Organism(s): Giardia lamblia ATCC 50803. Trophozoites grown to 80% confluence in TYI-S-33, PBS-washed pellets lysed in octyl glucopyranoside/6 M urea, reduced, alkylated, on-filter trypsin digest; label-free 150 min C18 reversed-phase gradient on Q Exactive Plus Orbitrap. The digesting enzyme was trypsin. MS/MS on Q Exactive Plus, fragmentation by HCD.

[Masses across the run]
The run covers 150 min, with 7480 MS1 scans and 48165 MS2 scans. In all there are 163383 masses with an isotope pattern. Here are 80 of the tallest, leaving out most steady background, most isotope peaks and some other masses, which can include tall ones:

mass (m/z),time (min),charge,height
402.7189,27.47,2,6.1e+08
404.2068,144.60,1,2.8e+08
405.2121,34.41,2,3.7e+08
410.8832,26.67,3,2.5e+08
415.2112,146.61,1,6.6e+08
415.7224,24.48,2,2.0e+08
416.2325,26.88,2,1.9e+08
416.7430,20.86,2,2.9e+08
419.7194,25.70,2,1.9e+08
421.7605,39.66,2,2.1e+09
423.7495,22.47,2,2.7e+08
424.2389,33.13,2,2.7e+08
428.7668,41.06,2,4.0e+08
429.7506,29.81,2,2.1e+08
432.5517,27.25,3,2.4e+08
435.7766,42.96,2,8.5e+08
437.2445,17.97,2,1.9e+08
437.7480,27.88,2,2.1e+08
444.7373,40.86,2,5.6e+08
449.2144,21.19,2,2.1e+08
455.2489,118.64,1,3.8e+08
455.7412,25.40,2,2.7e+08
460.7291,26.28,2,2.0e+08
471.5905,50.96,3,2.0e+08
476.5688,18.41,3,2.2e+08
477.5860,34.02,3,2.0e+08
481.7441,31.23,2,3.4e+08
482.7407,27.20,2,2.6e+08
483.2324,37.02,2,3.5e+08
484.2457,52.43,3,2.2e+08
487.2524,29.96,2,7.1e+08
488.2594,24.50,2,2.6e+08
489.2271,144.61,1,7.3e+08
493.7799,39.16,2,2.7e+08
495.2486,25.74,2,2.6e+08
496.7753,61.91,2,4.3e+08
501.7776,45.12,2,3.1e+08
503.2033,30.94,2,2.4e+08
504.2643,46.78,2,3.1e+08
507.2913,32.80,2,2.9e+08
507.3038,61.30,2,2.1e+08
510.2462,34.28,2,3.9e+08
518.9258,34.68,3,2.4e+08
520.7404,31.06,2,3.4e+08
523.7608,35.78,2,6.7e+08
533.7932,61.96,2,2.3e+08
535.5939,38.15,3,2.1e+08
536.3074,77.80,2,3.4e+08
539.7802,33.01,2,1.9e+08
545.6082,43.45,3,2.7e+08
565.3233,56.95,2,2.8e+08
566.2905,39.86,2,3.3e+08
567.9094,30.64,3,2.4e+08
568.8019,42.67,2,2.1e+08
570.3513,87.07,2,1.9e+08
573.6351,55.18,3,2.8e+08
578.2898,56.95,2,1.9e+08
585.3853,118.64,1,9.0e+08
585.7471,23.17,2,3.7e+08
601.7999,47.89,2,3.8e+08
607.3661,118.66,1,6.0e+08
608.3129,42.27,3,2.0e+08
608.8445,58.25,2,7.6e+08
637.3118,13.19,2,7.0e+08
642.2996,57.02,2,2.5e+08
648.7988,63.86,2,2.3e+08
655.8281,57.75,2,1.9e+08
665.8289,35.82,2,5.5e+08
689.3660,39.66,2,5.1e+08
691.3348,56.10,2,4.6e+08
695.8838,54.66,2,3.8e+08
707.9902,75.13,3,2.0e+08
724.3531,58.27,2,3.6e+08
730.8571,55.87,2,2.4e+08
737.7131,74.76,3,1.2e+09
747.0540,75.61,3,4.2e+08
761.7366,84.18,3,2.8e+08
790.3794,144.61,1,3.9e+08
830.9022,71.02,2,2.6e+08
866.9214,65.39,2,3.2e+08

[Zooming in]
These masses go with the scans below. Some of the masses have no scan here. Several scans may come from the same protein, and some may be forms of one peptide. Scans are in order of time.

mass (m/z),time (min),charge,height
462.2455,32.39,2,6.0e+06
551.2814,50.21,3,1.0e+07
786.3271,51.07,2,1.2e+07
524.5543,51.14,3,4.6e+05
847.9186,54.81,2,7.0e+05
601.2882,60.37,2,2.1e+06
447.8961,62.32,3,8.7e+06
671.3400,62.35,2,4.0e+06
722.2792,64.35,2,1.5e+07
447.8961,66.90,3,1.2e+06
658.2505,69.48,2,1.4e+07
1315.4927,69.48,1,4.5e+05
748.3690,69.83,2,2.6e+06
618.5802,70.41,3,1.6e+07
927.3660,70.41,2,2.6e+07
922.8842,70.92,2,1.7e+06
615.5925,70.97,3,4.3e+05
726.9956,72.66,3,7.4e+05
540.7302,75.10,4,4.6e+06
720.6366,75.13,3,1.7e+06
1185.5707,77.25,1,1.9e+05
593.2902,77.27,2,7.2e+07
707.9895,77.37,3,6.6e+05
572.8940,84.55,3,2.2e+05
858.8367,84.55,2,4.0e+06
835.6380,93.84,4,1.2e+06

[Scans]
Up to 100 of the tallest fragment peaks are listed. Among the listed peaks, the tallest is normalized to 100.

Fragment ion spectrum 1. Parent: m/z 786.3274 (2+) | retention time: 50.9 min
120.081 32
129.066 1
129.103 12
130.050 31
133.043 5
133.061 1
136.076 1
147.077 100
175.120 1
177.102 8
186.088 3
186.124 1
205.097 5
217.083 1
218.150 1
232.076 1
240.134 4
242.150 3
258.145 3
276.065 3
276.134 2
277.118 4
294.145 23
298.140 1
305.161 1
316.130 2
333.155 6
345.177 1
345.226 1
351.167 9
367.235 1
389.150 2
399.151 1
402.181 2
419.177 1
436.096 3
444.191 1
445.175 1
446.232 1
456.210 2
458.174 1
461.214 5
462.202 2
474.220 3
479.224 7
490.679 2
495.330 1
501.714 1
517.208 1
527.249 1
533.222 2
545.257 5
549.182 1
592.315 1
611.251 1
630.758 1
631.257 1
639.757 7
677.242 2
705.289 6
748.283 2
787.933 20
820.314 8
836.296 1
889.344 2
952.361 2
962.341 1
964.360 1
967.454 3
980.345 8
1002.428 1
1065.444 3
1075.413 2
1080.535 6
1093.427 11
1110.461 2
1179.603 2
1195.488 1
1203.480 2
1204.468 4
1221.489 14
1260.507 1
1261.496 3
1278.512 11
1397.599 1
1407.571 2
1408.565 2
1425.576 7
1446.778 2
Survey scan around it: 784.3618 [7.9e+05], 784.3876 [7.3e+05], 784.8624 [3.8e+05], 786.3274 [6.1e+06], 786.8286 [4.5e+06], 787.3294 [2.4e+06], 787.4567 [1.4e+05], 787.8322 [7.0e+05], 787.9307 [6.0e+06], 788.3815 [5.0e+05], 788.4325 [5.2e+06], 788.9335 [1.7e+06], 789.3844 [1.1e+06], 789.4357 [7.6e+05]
Top hit: KESEAC[Carbamidomethyl]DC[Carbamidomethyl]LQGFQ
Probability correct: 0.99
Matched peaks: 147.077: y1; 294.145: y2; 351.167: y3; 479.224: y4; 592.315: y5; 258.145: b2; 345.177: b3; 474.220: b4; 545.257: b5; 705.289: b6; 820.314: b7; 980.345: b8; 490.679: b8++; 1093.427: b9; 1221.489: b10; 611.251: b10++; 1278.512: b11; 639.757: b11++; 1425.576: b12; 129.066: y1-H2O; 130.050: y1-NH3; 276.134: y2-H2O; 277.118: y2-NH3; 333.155: y3-H2O; 461.214: y4-H2O; 462.202: y4-NH3; 240.134: b2-H2O; 456.210: b4-H2O; 527.249: b5-H2O; 962.341: b8-H2O; 1075.413: b9-H2O; 1203.480: b10-H2O; 1204.468: b10-NH3; 1260.507: b11-H2O; 630.758: b11-H2O++; 1407.571: b12-H2O; 177.102: internal-GF-CO; 186.088: internal-QG; 205.097: internal-GF; 217.083: internal-ES; 232.076: internal-AC[Carbamidomethyl]; 242.150: internal-LQ; 276.065: internal-C[Carbamidomethyl]D; 389.150: internal-DC[Carbamidomethyl]L; 402.181: internal-C[Carbamidomethyl]LQ; 436.096: internal-C[Carbamidomethyl]DC[Carbamidomethyl]; 517.208: internal-DC[Carbamidomethyl]LQ; 549.182: internal-C[Carbamidomethyl]DC[Carbamidomethyl]L; 120.081: imm(F); 133.043: imm(C(cam)); 631.257: b11-H2O++ isotope; 1408.565: b12-H2O isotope

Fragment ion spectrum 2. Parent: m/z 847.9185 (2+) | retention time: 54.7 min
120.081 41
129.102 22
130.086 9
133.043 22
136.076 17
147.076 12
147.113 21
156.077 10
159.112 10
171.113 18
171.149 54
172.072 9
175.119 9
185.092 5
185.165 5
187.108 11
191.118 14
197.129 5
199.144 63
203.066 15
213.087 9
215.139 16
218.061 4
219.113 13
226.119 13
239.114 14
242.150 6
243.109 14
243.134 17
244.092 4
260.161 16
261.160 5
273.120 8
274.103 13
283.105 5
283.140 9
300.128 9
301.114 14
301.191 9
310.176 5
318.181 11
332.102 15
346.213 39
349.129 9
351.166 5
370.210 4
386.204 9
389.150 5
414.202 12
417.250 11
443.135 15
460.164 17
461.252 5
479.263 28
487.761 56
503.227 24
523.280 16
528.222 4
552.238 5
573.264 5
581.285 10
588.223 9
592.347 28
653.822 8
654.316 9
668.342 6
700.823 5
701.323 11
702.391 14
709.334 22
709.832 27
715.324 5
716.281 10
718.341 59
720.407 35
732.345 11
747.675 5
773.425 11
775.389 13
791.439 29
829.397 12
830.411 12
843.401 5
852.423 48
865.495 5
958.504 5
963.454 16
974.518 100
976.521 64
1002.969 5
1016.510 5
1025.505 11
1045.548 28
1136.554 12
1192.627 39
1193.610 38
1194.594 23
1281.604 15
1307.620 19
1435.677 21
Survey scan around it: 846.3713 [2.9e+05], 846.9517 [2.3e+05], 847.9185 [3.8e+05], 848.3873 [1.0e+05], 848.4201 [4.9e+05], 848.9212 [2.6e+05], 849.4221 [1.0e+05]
Top hit: EIVHIQAGQC[Carbamidomethyl]GNQIGA
Probability correct: 0.99
Matched peaks: 147.076: y2; 260.161: y3; 243.134: b2; 479.263: b4; 592.347: b5; 720.407: b6; 791.439: b7; 976.521: b9; 1136.554: b10; 1307.620: b12; 654.316: b12++; 1435.677: b13; 718.341: b13++; 242.150: y3-H2O; 370.210: y4-H2O; 461.252: b4-H2O; 702.391: b6-H2O; 773.425: b7-H2O; 958.504: b9-H2O; 709.334: b13-H2O++; 709.832: b13-NH3++; 215.139: a2; 300.128: internal-GNQ; 332.102: internal-C[Carbamidomethyl]GN; 460.164: internal-QC[Carbamidomethyl]GN; 133.043: imm(C(cam))

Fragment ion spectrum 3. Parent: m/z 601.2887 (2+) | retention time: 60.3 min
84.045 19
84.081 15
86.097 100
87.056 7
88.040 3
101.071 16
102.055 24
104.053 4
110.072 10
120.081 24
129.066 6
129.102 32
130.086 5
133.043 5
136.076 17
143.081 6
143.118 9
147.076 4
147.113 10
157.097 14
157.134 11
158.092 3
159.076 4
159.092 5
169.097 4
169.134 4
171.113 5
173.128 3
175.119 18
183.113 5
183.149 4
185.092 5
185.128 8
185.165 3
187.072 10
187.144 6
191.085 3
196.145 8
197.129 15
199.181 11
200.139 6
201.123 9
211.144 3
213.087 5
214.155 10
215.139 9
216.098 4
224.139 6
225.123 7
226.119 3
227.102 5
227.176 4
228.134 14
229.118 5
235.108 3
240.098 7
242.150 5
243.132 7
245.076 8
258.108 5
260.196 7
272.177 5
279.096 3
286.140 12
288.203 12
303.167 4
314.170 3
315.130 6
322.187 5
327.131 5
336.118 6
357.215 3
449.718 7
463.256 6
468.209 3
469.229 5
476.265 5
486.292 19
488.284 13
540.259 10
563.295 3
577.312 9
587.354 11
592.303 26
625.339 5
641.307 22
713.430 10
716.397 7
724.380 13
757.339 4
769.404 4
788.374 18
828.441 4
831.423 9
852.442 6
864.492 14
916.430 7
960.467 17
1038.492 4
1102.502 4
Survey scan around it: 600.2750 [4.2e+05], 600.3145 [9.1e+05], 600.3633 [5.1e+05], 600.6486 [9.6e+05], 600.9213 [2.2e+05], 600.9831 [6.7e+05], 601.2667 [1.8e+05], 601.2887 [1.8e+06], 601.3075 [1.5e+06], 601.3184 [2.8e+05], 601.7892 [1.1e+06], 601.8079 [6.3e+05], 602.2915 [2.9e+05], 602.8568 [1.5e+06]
Top hit: VGEQFTAM[Oxidation]FR
Probability correct: 0.99
Matched peaks: 175.119: y1; 322.187: y2; 540.259: y4; 641.307: y5; 788.374: y6; 916.430: y7; 1102.502: y9; 157.097: b2; 286.140: b3; 158.092: y1-NH3; 476.265: y4-CH4SO; 577.312: y5-CH4SO; 724.380: y6-CH4SO; 852.442: y7-CH4SO; 449.718: y7-H2O++; 129.102: a2; 315.130: internal-GEQ; 84.045: imm(E-H2O); 101.071: imm(Q); 102.055: imm(E); 104.053: imm(M); 120.081: imm(F)

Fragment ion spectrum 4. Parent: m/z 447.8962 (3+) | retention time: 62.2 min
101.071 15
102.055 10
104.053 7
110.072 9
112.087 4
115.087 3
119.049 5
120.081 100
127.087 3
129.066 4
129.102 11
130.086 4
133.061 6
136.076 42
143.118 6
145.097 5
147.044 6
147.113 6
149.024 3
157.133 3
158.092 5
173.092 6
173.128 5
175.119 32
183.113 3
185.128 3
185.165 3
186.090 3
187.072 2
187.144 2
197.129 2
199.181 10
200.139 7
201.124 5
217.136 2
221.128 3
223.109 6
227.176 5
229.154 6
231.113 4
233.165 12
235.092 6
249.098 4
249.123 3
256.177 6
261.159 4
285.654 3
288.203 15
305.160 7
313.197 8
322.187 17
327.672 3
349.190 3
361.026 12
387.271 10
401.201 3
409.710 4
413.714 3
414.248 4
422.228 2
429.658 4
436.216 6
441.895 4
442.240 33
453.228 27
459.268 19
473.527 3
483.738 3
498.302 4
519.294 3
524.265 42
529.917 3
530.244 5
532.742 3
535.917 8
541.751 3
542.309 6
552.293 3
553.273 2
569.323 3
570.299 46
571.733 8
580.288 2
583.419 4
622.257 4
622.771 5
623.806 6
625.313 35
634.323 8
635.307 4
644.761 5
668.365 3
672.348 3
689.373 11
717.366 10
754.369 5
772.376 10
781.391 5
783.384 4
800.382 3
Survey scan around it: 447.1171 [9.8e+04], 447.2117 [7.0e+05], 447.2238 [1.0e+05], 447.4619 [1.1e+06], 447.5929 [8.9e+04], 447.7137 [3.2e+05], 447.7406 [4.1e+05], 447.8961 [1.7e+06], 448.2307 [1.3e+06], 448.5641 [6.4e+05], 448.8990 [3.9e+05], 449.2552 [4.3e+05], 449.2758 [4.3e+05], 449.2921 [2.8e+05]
Top hit: RVGEQFTAMFR
Probability correct: 0.99
Matched peaks: 175.119: y1; 322.187: y2; 453.228: y3; 524.265: y4; 625.313: y5; 772.376: y6; 256.177: b2; 313.197: b3; 442.240: b4; 570.299: b5; 285.654: b5++; 717.366: b6; 409.710: b7++; 158.092: y1-NH3; 305.160: y2-NH3; 754.369: y6-H2O; 120.081: b2-NH3++; 552.293: b5-H2O; 553.273: b5-NH3; 401.201: b7-NH3++; 414.248: a4; 689.373: a6; 441.895: precursor-H2O+++; 145.097: internal-TA-CO; 173.092: internal-TA; 187.072: internal-GE; 221.128: internal-FT-CO; 231.113: internal-FT-H2O; 249.123: internal-FT; 101.071: imm(Q); 102.055: imm(E); 104.053: imm(M); 112.087: imm(R-NH3)
Further peaks fit a co-eluting peptide: LFDGIMAK/2 at m/z 447.74, with 147.113: y1; 261.159: b2; 349.190: y3; 519.294: y5; 634.323: y6; 781.391: y7

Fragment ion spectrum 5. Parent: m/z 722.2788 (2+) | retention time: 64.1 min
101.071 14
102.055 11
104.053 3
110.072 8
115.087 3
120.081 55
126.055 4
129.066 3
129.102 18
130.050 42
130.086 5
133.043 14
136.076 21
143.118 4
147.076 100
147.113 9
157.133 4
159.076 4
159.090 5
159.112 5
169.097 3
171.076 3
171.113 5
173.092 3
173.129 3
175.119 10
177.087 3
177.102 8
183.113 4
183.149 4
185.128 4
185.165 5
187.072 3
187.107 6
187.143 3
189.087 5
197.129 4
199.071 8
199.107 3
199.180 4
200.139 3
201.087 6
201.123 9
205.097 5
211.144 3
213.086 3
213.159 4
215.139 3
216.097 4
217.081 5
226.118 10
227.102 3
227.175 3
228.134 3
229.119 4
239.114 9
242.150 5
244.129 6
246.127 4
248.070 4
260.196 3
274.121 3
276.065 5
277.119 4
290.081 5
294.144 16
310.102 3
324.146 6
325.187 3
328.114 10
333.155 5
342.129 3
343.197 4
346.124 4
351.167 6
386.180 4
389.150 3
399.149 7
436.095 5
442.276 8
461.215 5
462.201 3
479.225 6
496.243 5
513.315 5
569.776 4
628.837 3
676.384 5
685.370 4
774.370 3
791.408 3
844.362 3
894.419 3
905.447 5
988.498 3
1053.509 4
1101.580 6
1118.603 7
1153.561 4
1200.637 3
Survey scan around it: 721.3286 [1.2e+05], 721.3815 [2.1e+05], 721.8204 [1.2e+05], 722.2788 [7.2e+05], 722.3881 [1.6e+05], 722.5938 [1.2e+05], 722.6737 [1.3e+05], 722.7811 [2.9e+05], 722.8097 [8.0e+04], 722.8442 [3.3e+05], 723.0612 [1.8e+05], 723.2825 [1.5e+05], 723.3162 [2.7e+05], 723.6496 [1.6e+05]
Against scan 1, this peptide measures about 128.10 Da lighter. The peaks in common include scan 1's y1, y2, y3 and y4. Moved by the same mass: that scan's b3 to 217.081 (b2 here), b4 to 346.124 (b3 here).
Top hit: ESEAC[Carbamidomethyl]DC[Carbamidomethyl]LQGFQ
Probability correct: 0.99
Matched peaks: 147.076: y1; 294.144: y2; 351.167: y3; 479.225: y4; 217.081: b2; 346.124: b3; 129.066: y1-H2O; 130.050: y1-NH3; 277.119: y2-NH3; 333.155: y3-H2O; 461.215: y4-H2O; 462.201: y4-NH3; 199.071: b2-H2O; 328.114: b3-H2O; 399.149: b4-H2O; 102.055: a1; 189.087: a2; 389.150: internal-DC[Carbamidomethyl]L; 436.095: internal-C[Carbamidomethyl]DC[Carbamidomethyl]; 101.071: imm(Q); 120.081: imm(F); 133.043: imm(C(cam))

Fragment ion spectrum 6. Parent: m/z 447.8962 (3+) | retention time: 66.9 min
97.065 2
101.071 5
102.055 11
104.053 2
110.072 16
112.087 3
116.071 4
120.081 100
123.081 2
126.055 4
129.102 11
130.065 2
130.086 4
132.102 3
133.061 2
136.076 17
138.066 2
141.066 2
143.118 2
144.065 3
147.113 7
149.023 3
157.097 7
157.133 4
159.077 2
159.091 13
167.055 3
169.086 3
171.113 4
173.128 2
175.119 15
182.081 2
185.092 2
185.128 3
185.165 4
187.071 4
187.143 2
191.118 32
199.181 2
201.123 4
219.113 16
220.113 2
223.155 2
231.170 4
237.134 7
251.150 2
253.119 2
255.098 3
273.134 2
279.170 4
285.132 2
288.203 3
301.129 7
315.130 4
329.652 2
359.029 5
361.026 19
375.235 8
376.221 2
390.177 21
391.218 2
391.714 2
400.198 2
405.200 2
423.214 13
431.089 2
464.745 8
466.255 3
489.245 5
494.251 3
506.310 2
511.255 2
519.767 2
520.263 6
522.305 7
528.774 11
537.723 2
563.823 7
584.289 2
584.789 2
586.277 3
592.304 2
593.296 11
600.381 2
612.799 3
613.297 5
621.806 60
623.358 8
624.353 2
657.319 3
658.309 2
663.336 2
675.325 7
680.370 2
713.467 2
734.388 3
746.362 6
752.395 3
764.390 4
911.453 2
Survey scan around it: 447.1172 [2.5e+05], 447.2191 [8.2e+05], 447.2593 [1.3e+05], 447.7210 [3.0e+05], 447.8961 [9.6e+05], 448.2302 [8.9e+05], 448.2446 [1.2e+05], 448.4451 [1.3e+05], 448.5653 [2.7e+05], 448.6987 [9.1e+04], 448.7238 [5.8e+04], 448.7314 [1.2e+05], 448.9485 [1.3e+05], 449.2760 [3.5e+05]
Against scan 3, the neutral mass is about 140.10 Da heavier. The peaks in common include scan 3's b2 and y1. Moved by the same mass: that scan's y4 to 680.370 (y5 here).
Top hit: VGEQFTAMFRR
Probability correct: 0.99
Matched peaks: 175.119: y1; 680.370: y5; 464.745: y7++; 528.774: y8++; 593.296: y9++; 621.806: y10++; 157.097: b2; 584.289: b10++; 592.304: y4-NH3; 663.336: y5-NH3; 764.390: y6-NH3; 911.453: y7-NH3; 519.767: y8-H2O++; 520.263: y8-NH3++; 612.799: y10-H2O++; 613.297: y10-NH3++; 129.102: a2; 315.130: internal-GEQ; 101.071: imm(Q); 102.055: imm(E); 104.053: imm(M); 112.087: imm(R-NH3); 120.081: imm(F); 584.789: b10++ isotope

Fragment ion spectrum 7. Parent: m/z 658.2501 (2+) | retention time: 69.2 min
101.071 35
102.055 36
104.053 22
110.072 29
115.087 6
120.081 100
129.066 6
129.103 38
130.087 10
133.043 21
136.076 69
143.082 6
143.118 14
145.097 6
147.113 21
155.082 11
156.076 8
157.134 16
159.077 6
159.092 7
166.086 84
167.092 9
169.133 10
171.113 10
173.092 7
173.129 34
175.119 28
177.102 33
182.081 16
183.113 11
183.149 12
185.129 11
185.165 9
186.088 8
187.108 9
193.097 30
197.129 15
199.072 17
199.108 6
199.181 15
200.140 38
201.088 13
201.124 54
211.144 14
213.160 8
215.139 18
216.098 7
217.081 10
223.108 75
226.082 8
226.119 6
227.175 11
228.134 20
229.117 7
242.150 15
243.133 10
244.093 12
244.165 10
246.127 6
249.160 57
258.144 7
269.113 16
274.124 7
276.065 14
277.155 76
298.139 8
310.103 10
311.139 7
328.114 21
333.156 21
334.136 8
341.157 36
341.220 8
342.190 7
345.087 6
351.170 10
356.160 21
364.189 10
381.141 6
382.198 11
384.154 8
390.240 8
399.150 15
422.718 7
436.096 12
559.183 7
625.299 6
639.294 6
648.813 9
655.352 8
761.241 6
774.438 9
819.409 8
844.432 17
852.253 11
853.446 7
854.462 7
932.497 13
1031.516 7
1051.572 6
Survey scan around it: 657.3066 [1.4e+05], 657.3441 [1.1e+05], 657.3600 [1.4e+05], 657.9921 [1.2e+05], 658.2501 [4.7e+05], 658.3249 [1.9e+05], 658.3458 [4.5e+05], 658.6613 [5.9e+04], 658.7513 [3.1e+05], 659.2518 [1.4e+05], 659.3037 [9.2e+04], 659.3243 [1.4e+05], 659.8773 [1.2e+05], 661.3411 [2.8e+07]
Against scan 5, this peptide measures about 128.06 Da lighter. Recurring here: scan 5's b2. Shifted by that mass: scan 5's y2 to 166.086 (y1 here), y3 to 223.108 (y2 here), y4 to 351.170 (y3 here).
Top hit: ESEAC[Carbamidomethyl]DC[Carbamidomethyl]LQGF
Probability correct: 0.99
Matched peaks: 166.086: y1; 223.108: y2; 351.170: y3; 217.081: b2; 852.253: b7; 333.156: y3-H2O; 334.136: y3-NH3; 199.072: b2-H2O; 328.114: b3-H2O; 399.150: b4-H2O; 559.183: b5-H2O; 102.055: a1; 436.096: internal-C[Carbamidomethyl]DC[Carbamidomethyl]; 101.071: imm(Q); 120.081: imm(F); 133.043: imm(C(cam))

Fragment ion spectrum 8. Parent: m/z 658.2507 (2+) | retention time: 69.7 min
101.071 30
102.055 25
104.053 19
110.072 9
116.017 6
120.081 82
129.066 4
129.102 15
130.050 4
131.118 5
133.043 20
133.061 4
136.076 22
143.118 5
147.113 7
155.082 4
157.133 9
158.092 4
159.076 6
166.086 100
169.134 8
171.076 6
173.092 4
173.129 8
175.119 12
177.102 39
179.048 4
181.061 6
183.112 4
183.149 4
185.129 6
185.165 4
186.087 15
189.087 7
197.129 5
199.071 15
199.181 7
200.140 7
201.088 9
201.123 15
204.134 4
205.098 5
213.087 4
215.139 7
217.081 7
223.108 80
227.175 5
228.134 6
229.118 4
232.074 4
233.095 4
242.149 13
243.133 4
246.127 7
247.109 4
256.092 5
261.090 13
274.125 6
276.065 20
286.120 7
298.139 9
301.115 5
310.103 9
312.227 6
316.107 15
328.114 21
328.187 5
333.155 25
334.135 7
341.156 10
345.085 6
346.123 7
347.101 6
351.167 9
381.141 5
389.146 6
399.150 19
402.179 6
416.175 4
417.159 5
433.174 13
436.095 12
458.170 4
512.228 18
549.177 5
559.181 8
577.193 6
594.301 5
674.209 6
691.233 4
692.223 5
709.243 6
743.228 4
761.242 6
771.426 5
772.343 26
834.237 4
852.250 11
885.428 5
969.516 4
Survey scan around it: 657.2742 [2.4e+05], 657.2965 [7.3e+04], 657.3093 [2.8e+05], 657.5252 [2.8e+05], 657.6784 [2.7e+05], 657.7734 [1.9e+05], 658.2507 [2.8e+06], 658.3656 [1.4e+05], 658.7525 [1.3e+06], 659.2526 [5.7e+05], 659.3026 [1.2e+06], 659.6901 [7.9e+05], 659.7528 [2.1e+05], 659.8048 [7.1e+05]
The same precursor as scan 7. The peaks in common include scan 7's b2, b7, y1, y2 and y3.
Top hit: ESEAC[Carbamidomethyl]DC[Carbamidomethyl]LQGF
Probability correct: 0.99
Matched peaks: 166.086: y1; 223.108: y2; 351.167: y3; 217.081: b2; 346.123: b3; 417.159: b4; 577.193: b5; 692.223: b6; 852.250: b7; 205.098: y2-H2O; 333.155: y3-H2O; 334.135: y3-NH3; 199.071: b2-H2O; 328.114: b3-H2O; 399.150: b4-H2O; 559.181: b5-H2O; 674.209: b6-H2O; 834.237: b7-H2O; 102.055: a1; 189.087: a2; 347.101: internal-AC[Carbamidomethyl]D; 389.146: internal-DC[Carbamidomethyl]L; 402.179: internal-C[Carbamidomethyl]LQ; 436.095: internal-C[Carbamidomethyl]DC[Carbamidomethyl]; 549.177: internal-C[Carbamidomethyl]DC[Carbamidomethyl]L; 101.071: imm(Q); 120.081: imm(F); 133.043: imm(C(cam))

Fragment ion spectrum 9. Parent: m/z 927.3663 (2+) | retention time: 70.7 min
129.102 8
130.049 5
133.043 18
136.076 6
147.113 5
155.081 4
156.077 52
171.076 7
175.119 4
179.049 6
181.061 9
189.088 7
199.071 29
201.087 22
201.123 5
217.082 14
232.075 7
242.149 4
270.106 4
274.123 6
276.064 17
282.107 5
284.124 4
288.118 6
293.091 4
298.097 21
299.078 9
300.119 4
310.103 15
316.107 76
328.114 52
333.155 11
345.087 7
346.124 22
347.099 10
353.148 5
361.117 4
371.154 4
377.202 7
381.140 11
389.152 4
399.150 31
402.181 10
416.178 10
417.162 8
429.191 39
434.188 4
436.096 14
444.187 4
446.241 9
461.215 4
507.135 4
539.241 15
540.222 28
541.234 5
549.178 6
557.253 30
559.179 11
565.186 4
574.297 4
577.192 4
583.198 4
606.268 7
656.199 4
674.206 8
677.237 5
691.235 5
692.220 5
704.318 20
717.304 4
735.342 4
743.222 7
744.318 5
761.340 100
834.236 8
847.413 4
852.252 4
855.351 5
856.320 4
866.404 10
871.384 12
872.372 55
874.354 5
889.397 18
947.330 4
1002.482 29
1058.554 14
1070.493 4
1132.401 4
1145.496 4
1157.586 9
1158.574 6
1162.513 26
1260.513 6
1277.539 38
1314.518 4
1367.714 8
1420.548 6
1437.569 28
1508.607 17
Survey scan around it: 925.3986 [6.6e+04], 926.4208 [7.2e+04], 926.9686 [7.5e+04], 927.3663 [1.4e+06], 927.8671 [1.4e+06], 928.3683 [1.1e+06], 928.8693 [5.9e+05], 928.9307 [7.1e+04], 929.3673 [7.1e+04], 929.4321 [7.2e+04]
Compared with scan 5, this peptide measures about 410.17 Da heavier. The peaks in common include scan 5's b2 and b3. Shifted by that mass: that scan's y1 to 557.253 (y4 here), y2 to 704.318 (y5 here), y3 to 761.340 (y6 here), y4 to 889.397 (y7 here).
Top hit: ESEAC[Carbamidomethyl]DC[Carbamidomethyl]LQGFQIC[Carbamidomethyl]H
Probability correct: 0.99
Matched peaks: 156.077: y1; 316.107: y2; 429.191: y3; 557.253: y4; 704.318: y5; 761.340: y6; 889.397: y7; 1002.482: y8; 1162.513: y9; 1277.539: y10; 1437.569: y11; 1508.607: y12; 217.082: b2; 346.124: b3; 417.162: b4; 577.192: b5; 692.220: b6; 852.252: b7; 298.097: y2-H2O; 539.241: y4-H2O; 540.222: y4-NH3; 744.318: y6-NH3; 872.372: y7-NH3; 1145.496: y9-NH3; 1260.513: y10-NH3; 1420.548: y11-NH3; 199.071: b2-H2O; 328.114: b3-H2O; 399.150: b4-H2O; 559.179: b5-H2O; 674.206: b6-H2O; 834.236: b7-H2O; 947.330: b8-H2O; 1132.401: b10-H2O; 189.088: a2; 201.087: internal-EA; 232.075: internal-AC[Carbamidomethyl]; 242.149: internal-LQ; 270.106: internal-SEA-H2O; 274.123: internal-C[Carbamidomethyl]L; 276.064: internal-C[Carbamidomethyl]D; 288.118: internal-SEA; 333.155: internal-QGF; 347.099: internal-AC[Carbamidomethyl]D; 361.117: internal-EAC[Carbamidomethyl]; 389.152: internal-DC[Carbamidomethyl]L; 402.181: internal-C[Carbamidomethyl]LQ; 436.096: internal-C[Carbamidomethyl]DC[Carbamidomethyl]; 446.241: internal-LQGF; 461.215: internal-QGFQ; 507.135: internal-AC[Carbamidomethyl]DC[Carbamidomethyl]; 549.178: internal-C[Carbamidomethyl]DC[Carbamidomethyl]L; 133.043: imm(C(cam))

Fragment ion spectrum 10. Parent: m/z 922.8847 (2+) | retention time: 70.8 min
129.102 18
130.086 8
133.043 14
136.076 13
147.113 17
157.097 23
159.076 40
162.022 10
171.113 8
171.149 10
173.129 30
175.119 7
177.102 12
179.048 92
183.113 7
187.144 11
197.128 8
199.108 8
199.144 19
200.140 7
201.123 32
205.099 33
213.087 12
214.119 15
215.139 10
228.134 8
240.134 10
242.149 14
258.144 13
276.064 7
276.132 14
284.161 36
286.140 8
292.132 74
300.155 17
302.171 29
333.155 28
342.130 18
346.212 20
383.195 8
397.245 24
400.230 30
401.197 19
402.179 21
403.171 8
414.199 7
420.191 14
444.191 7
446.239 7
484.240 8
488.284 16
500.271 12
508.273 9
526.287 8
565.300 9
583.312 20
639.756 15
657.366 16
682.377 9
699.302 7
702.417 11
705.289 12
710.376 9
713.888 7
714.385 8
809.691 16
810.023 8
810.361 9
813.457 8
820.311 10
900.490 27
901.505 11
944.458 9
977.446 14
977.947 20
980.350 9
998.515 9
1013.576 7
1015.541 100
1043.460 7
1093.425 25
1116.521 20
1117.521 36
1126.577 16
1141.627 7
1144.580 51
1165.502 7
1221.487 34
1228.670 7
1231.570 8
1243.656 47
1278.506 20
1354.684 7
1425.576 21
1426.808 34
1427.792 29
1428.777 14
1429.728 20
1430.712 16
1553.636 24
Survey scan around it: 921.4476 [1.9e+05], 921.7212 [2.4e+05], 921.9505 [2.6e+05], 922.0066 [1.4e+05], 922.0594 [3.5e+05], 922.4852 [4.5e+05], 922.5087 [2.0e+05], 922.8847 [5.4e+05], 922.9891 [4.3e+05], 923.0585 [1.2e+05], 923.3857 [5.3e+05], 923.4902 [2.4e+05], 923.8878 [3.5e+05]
Against scan 1, this peptide measures about 273.11 Da heavier. The peaks in common include scan 1's b6, b7, b8, b9, b10, b11, b11++ and b12. Shifted by that mass: scan 1's y1 to 420.191 (y3 here).
Top hit: KESEAC[Carbamidomethyl]DC[Carbamidomethyl]LQGFQIC[Carbamidomethyl]
Probability correct: 0.99
Matched peaks: 179.048: y1; 292.132: y2; 420.191: y3; 258.144: b2; 705.289: b6; 820.311: b7; 980.350: b8; 1093.425: b9; 1221.487: b10; 1278.506: b11; 639.756: b11++; 1425.576: b12; 1553.636: b13; 402.179: y3-H2O; 240.134: b2-H2O; 333.155: internal-QGF; 446.239: internal-LQGF; 133.043: imm(C(cam))

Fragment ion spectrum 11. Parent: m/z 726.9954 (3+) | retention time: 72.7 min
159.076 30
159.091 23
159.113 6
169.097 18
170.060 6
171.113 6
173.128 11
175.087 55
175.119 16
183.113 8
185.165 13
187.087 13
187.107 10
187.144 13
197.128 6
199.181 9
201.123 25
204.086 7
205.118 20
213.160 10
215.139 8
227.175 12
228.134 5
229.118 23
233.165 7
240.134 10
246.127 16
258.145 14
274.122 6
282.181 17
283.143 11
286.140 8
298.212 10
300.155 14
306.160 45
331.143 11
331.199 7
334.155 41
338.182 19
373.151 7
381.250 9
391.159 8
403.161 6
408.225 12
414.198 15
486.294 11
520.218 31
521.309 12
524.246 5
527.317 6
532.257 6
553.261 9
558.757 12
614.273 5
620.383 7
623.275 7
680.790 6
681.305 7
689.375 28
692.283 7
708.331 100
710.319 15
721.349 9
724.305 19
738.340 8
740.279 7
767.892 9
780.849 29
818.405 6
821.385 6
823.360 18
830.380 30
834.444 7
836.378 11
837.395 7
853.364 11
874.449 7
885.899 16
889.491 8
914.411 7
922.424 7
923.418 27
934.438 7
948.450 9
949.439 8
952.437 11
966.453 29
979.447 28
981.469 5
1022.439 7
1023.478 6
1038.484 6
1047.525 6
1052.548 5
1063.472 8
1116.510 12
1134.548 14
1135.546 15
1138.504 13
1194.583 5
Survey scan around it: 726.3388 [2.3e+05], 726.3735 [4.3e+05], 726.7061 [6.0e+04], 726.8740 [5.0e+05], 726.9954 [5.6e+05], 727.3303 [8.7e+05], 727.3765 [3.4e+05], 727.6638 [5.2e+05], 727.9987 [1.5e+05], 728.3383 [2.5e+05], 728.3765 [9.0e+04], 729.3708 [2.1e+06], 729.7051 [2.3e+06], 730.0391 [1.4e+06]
Top hit: FWE[Carbamidomethyl]VISDEHGVDPSGEYR
Probability correct: 0.90
Matched peaks: 175.119: y1; 338.182: y2; 524.246: y4; 708.331: y6; 823.360: y7; 922.424: y8; 979.447: y9; 1116.510: y10; 558.757: y10++; 623.275: y11++; 680.790: y12++; 724.305: y13++; 780.849: y14++; 830.380: y15++; 923.418: y16++; 334.155: b2; 520.218: b3; 934.438: b7; 1063.472: b8; 614.273: y11-H2O++; 821.385: y15-H2O++; 914.411: y16-H2O++; 306.160: a2; 159.091: imm(W)

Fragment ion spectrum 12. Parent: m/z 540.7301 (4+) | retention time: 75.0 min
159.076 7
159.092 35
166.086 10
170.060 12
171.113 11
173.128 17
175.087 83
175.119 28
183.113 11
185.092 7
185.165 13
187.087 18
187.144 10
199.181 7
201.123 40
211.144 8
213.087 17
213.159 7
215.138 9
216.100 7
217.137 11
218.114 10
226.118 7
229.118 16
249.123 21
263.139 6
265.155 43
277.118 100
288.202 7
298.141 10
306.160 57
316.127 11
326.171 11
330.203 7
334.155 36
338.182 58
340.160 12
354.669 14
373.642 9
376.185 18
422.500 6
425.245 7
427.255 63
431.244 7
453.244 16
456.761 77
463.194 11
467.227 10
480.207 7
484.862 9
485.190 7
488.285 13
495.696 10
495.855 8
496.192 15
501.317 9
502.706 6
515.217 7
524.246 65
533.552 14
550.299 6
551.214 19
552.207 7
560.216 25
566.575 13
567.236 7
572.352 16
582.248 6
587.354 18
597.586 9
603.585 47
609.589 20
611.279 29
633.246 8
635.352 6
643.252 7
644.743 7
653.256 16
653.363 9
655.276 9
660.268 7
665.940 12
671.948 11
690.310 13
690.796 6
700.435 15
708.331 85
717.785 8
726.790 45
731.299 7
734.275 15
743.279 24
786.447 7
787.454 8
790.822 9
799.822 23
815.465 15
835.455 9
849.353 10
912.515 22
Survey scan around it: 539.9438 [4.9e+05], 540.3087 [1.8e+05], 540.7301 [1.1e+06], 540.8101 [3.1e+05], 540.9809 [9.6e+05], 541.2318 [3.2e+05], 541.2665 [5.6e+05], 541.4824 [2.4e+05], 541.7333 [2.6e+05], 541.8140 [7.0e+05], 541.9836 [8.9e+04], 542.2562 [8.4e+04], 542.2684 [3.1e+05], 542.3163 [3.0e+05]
Relative to scan 11, the neutral mass is about 19.07 Da lighter. The peaks in common include scan 11's b2, y1, y2, y4 and y6.
Top hit: FWEVISDEHGVDPSGEYR + a calcium ion in place of two protons (+37.947 Da) (site open)
Probability correct: 0.90
Matched peaks: 175.119: y1; 338.182: y2; 467.227: y3; 524.246: y4; 611.279: y5; 708.331: y6; 354.669: y6++; 743.279: y13++; 495.855: y13+++; 799.822: y14++; 533.552: y14+++; 849.353: y15++; 566.575: y15+++; 609.589: y16+++; 334.155: b2; 463.194: b3; 726.790: b12++; 633.246: y11-H2O++; 734.275: y13-H2O++; 790.822: y14-H2O++; 717.785: b12-H2O++; 306.160: a2; 159.092: imm(W); 496.192: y13+++ isotope

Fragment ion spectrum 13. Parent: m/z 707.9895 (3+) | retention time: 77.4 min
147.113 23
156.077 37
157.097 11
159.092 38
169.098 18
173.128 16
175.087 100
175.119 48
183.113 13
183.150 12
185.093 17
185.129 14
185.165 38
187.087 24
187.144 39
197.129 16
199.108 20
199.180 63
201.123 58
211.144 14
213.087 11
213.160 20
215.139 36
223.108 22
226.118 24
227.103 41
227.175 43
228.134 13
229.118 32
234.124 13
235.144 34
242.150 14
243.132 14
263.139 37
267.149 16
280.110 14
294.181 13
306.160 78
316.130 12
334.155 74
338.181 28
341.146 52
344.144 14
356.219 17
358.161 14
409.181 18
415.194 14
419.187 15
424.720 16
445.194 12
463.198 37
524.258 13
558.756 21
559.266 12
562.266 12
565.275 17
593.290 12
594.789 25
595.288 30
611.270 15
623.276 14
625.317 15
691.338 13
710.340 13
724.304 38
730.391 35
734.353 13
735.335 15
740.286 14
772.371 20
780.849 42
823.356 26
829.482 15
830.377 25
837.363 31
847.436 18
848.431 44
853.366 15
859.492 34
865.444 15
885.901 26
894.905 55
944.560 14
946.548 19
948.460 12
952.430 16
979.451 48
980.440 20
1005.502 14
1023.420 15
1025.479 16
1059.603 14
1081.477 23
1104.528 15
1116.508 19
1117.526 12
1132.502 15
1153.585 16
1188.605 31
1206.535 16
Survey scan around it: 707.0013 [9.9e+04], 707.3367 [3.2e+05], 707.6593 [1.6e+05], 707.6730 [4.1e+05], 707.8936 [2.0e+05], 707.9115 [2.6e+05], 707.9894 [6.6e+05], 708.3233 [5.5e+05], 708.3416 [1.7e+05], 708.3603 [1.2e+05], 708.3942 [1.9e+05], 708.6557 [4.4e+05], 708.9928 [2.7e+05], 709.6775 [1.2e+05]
Relative to scan 11, this peptide measures about 57.02 Da lighter. The peaks in common include scan 11's y7, y9, y10, y10++, y11++, y13++, y14++ and y15++. Shifted by that mass, divided by the ion's charge: scan 11's b3 to 463.198, y16++ to 894.905.
Top hit: FWEVISDEHGVDPSGEYR
Probability correct: 0.99
Matched peaks: 175.119: y1; 338.181: y2; 823.356: y7; 979.451: y9; 1116.508: y10; 558.756: y10++; 623.276: y11++; 724.304: y13++; 780.849: y14++; 830.377: y15++; 894.905: y16++; 334.155: b2; 463.198: b3; 562.266: b4; 885.901: y16-H2O++; 306.160: a2; 409.181: internal-HGVD; 415.194: internal-WEV; 445.194: internal-ISDE; 159.092: imm(W)

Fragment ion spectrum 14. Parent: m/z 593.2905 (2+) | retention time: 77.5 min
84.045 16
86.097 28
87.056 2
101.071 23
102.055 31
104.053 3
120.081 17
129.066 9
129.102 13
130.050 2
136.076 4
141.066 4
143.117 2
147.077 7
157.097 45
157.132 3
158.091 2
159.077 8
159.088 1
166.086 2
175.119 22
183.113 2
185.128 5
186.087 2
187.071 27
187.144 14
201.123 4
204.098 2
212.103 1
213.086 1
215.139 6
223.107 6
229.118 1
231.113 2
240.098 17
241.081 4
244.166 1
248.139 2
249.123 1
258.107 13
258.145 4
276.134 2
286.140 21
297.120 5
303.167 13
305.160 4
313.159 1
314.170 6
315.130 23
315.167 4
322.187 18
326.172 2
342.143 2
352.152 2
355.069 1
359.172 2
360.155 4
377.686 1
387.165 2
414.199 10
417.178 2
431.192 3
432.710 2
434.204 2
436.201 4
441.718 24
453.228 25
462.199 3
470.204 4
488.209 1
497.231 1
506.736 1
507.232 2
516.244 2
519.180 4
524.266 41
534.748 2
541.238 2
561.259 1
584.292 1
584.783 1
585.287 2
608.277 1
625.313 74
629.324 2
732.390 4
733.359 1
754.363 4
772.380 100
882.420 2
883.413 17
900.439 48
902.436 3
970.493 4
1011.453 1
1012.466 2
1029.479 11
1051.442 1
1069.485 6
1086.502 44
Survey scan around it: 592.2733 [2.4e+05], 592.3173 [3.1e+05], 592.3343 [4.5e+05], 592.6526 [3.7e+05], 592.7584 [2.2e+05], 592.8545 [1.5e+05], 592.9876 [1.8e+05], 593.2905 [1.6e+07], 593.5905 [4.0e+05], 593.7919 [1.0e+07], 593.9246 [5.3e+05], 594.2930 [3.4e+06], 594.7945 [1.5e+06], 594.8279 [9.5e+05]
Compared with scan 3, the neutral mass is about 16.00 Da lighter. The peaks in common include scan 3's b2, b3, y1 and y2. Moved by the same mass: that scan's y4 to 524.266, y5 to 625.313, y6 to 772.380, y7 to 900.439, y9 to 1086.502.
Top hit: VGEQFTAMFR
Probability correct: 0.99
Matched peaks: 175.119: y1; 322.187: y2; 453.228: y3; 524.266: y4; 625.313: y5; 313.159: y5++; 772.380: y6; 900.439: y7; 1029.479: y8; 1086.502: y9; 157.097: b2; 286.140: b3; 414.199: b4; 1011.453: b9; 158.091: y1-NH3; 305.160: y2-NH3; 436.201: y3-NH3; 377.686: y6-H2O++; 883.413: y7-NH3; 441.718: y7-H2O++; 506.736: y8-NH3++; 1069.485: y9-NH3; 534.748: y9-H2O++; 129.102: a2; 258.145: a3; 159.077: internal-GE-CO; 187.071: internal-GE; 231.113: internal-FT-H2O; 240.098: internal-EQ-H2O; 248.139: internal-QF-CO; 249.123: internal-FT; 258.107: internal-EQ; 276.134: internal-QF; 297.120: internal-GEQ-H2O; 315.130: internal-GEQ; 462.199: internal-GEQF; 84.045: imm(E-H2O); 101.071: imm(Q); 102.055: imm(E); 104.053: imm(M); 120.081: imm(F)

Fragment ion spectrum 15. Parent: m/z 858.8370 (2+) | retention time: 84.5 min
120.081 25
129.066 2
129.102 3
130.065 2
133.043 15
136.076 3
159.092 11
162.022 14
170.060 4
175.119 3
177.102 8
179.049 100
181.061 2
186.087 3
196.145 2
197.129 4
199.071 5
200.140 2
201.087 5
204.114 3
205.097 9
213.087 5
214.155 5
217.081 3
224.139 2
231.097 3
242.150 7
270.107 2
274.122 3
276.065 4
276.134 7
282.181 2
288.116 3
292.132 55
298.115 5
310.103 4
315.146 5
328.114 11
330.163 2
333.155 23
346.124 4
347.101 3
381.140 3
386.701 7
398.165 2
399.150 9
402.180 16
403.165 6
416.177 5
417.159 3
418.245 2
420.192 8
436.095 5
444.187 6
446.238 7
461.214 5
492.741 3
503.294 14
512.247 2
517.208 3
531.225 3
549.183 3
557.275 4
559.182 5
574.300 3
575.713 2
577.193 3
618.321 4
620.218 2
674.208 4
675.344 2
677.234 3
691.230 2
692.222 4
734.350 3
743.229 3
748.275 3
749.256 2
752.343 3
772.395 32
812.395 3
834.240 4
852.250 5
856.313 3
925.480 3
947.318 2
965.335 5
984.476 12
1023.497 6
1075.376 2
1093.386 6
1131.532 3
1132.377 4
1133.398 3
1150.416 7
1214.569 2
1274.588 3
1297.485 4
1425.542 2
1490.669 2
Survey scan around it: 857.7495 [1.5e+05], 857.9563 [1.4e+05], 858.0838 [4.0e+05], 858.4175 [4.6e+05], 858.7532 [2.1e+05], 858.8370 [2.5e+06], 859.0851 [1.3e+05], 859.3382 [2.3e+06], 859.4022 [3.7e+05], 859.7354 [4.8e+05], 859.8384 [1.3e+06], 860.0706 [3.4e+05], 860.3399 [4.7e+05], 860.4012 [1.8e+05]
Against scan 10, this peptide measures about 128.10 Da lighter. Shared peaks include scan 10's y1, y2 and y3. Shifted by that mass: scan 10's b6 to 577.193 (b5 here), b7 to 692.222 (b6 here), b8 to 852.250 (b7 here), b9 to 965.335 (b8 here), b10 to 1093.386 (b9 here).
Top hit: ESEAC[Carbamidomethyl]DC[Carbamidomethyl]LQGFQIC[Carbamidomethyl]
Probability correct: 0.99
Matched peaks: 179.049: y1; 292.132: y2; 420.192: y3; 752.343: y6; 217.081: b2; 346.124: b3; 417.159: b4; 577.193: b5; 692.222: b6; 852.250: b7; 965.335: b8; 1093.386: b9; 1150.416: b10; 1297.485: b11; 1425.542: b12; 274.122: y2-H2O; 402.180: y3-H2O; 403.165: y3-NH3; 199.071: b2-H2O; 328.114: b3-H2O; 399.150: b4-H2O; 559.182: b5-H2O; 674.208: b6-H2O; 834.240: b7-H2O; 947.318: b8-H2O; 1075.376: b9-H2O; 1133.398: b10-NH3; 177.102: internal-GF-CO; 186.087: internal-QG; 201.087: internal-EA; 205.097: internal-GF; 214.155: internal-LQ-CO; 242.150: internal-LQ; 276.065: internal-C[Carbamidomethyl]D; 276.134: internal-FQ; 333.155: internal-QGF; 347.101: internal-AC[Carbamidomethyl]D; 436.095: internal-C[Carbamidomethyl]DC[Carbamidomethyl]; 446.238: internal-LQGF; 461.214: internal-QGFQ; 517.208: internal-DC[Carbamidomethyl]LQ; 549.183: internal-C[Carbamidomethyl]DC[Carbamidomethyl]L; 120.081: imm(F); 133.043: imm(C(cam))

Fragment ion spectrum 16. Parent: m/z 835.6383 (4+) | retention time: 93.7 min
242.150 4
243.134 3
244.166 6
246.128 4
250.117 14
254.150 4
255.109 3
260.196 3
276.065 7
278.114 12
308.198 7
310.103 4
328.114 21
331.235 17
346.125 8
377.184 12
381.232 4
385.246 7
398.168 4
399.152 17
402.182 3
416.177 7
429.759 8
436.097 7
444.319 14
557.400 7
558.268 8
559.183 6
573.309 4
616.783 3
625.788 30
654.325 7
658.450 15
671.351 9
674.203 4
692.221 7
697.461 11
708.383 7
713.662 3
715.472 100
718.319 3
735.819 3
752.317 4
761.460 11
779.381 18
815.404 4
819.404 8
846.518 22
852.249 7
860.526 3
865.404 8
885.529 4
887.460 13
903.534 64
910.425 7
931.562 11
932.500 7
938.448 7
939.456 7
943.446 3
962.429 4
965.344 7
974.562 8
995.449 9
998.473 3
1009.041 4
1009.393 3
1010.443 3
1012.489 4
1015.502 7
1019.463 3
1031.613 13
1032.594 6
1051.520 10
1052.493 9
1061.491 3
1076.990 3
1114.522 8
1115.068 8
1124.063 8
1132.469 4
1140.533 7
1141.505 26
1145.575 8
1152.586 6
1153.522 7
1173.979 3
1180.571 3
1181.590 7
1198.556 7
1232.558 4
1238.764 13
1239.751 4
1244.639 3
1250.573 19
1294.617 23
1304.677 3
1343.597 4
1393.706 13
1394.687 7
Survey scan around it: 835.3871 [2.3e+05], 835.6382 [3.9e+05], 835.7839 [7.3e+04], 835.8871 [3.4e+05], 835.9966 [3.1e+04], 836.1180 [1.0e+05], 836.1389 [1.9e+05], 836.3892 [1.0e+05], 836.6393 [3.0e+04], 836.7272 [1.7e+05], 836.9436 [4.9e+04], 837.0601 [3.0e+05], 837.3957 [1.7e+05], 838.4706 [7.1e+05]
Top hit: ESEAC[Carbamidomethyl]DC[Carbamidomethyl]LQGFQIC[Carbamidomethyl]HSLGGGTGAGMGTLLIAK with an M+1 precursor
Probability correct: 0.90
Matched peaks: 331.235: y3; 444.319: y4; 557.400: y5; 658.450: y6; 715.472: y7; 846.518: y8; 903.534: y9; 974.562: y10; 998.473: y29+++; 346.125: b3; 692.221: b6; 852.249: b7; 965.344: b8; 697.461: y7-H2O; 885.529: y9-H2O; 1115.068: y23-NH3++; 328.114: b3-H2O; 399.152: b4-H2O; 559.183: b5-H2O; 674.203: b6-H2O; 1173.979: b22-H2O++; 385.246: internal-GTLL; 402.182: internal-C[Carbamidomethyl]LQ; 436.097: internal-C[Carbamidomethyl]DC[Carbamidomethyl]

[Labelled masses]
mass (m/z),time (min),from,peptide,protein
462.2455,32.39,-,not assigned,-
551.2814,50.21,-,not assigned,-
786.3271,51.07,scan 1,KESEAC[Carbamidomethyl]DC[Carbamidomethyl]LQGFQ,a variant or close relative of Tubulin beta chain (P05304)
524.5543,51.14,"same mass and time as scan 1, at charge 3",KESEAC[Carbamidomethyl]DC[Carbamidomethyl]LQGFQ,a variant or close relative of Tubulin beta chain (P05304)
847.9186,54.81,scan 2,EIVHIQAGQC[Carbamidomethyl]GNQIGA,Tubulin beta chain (P05304)
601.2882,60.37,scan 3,VGEQFTAM[Oxidation]FR,a variant or close relative of Tubulin beta chain (P05304)
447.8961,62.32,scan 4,RVGEQFTAMFR,a variant or close relative of Tubulin beta chain (P05304)
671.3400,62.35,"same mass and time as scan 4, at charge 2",RVGEQFTAMFR,a variant or close relative of Tubulin beta chain (P05304)
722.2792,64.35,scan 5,ESEAC[Carbamidomethyl]DC[Carbamidomethyl]LQGFQ,a variant or close relative of Tubulin beta chain (P05304)
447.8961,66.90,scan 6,VGEQFTAMFRR,a variant or close relative of Tubulin beta chain (P05304)
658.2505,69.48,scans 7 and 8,ESEAC[Carbamidomethyl]DC[Carbamidomethyl]LQGF,a variant or close relative of Tubulin beta chain (P05304)
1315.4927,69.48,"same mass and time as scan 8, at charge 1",ESEAC[Carbamidomethyl]DC[Carbamidomethyl]LQGF,a variant or close relative of Tubulin beta chain (P05304)
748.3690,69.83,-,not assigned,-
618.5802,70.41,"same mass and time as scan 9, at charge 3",ESEAC[Carbamidomethyl]DC[Carbamidomethyl]LQGFQIC[Carbamidomethyl]H,a variant or close relative of Tubulin beta chain (P05304)
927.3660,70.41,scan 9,ESEAC[Carbamidomethyl]DC[Carbamidomethyl]LQGFQIC[Carbamidomethyl]H,a variant or close relative of Tubulin beta chain (P05304)
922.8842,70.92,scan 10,KESEAC[Carbamidomethyl]DC[Carbamidomethyl]LQGFQIC[Carbamidomethyl],a variant or close relative of Tubulin beta chain (P05304)
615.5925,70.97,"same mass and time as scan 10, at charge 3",KESEAC[Carbamidomethyl]DC[Carbamidomethyl]LQGFQIC[Carbamidomethyl],a variant or close relative of Tubulin beta chain (P05304)
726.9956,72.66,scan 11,FWE[Carbamidomethyl]VISDEHGVDPSGEYR,Tubulin beta chain (P05304)
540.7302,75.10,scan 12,"FWEVISDEHGVDPSGEYR and a calcium ion in place of two protons (+37.947 Da), position not fixed by the fragments",Tubulin beta chain (P05304)
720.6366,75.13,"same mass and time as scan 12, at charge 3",FWEVISDEHGVDPSGEYR with a calcium ion in place of two protons (+37.947 Da); the site is not settled,Tubulin beta chain (P05304)
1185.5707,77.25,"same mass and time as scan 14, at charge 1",VGEQFTAMFR,a variant or close relative of Tubulin beta chain (P05304)
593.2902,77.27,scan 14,VGEQFTAMFR,a variant or close relative of Tubulin beta chain (P05304)
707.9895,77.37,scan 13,FWEVISDEHGVDPSGEYR,Tubulin beta chain (P05304)
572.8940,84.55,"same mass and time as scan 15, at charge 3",ESEAC[Carbamidomethyl]DC[Carbamidomethyl]LQGFQIC[Carbamidomethyl],a variant or close relative of Tubulin beta chain (P05304)
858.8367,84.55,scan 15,ESEAC[Carbamidomethyl]DC[Carbamidomethyl]LQGFQIC[Carbamidomethyl],a variant or close relative of Tubulin beta chain (P05304)
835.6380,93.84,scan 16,ESEAC[Carbamidomethyl]DC[Carbamidomethyl]LQGFQIC[Carbamidomethyl]HSLGGGTGAGMGTLLIAK with an M+1 precursor,a variant or close relative of Tubulin beta chain (P05304)

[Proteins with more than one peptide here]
- Scans 1, 2, 3, 4, 5, 6, 7, 8, 9, 10, 11, 12, 13, 14, 15 and 16: 12 peptides of Tubulin beta chain (P05304) or of its close relatives.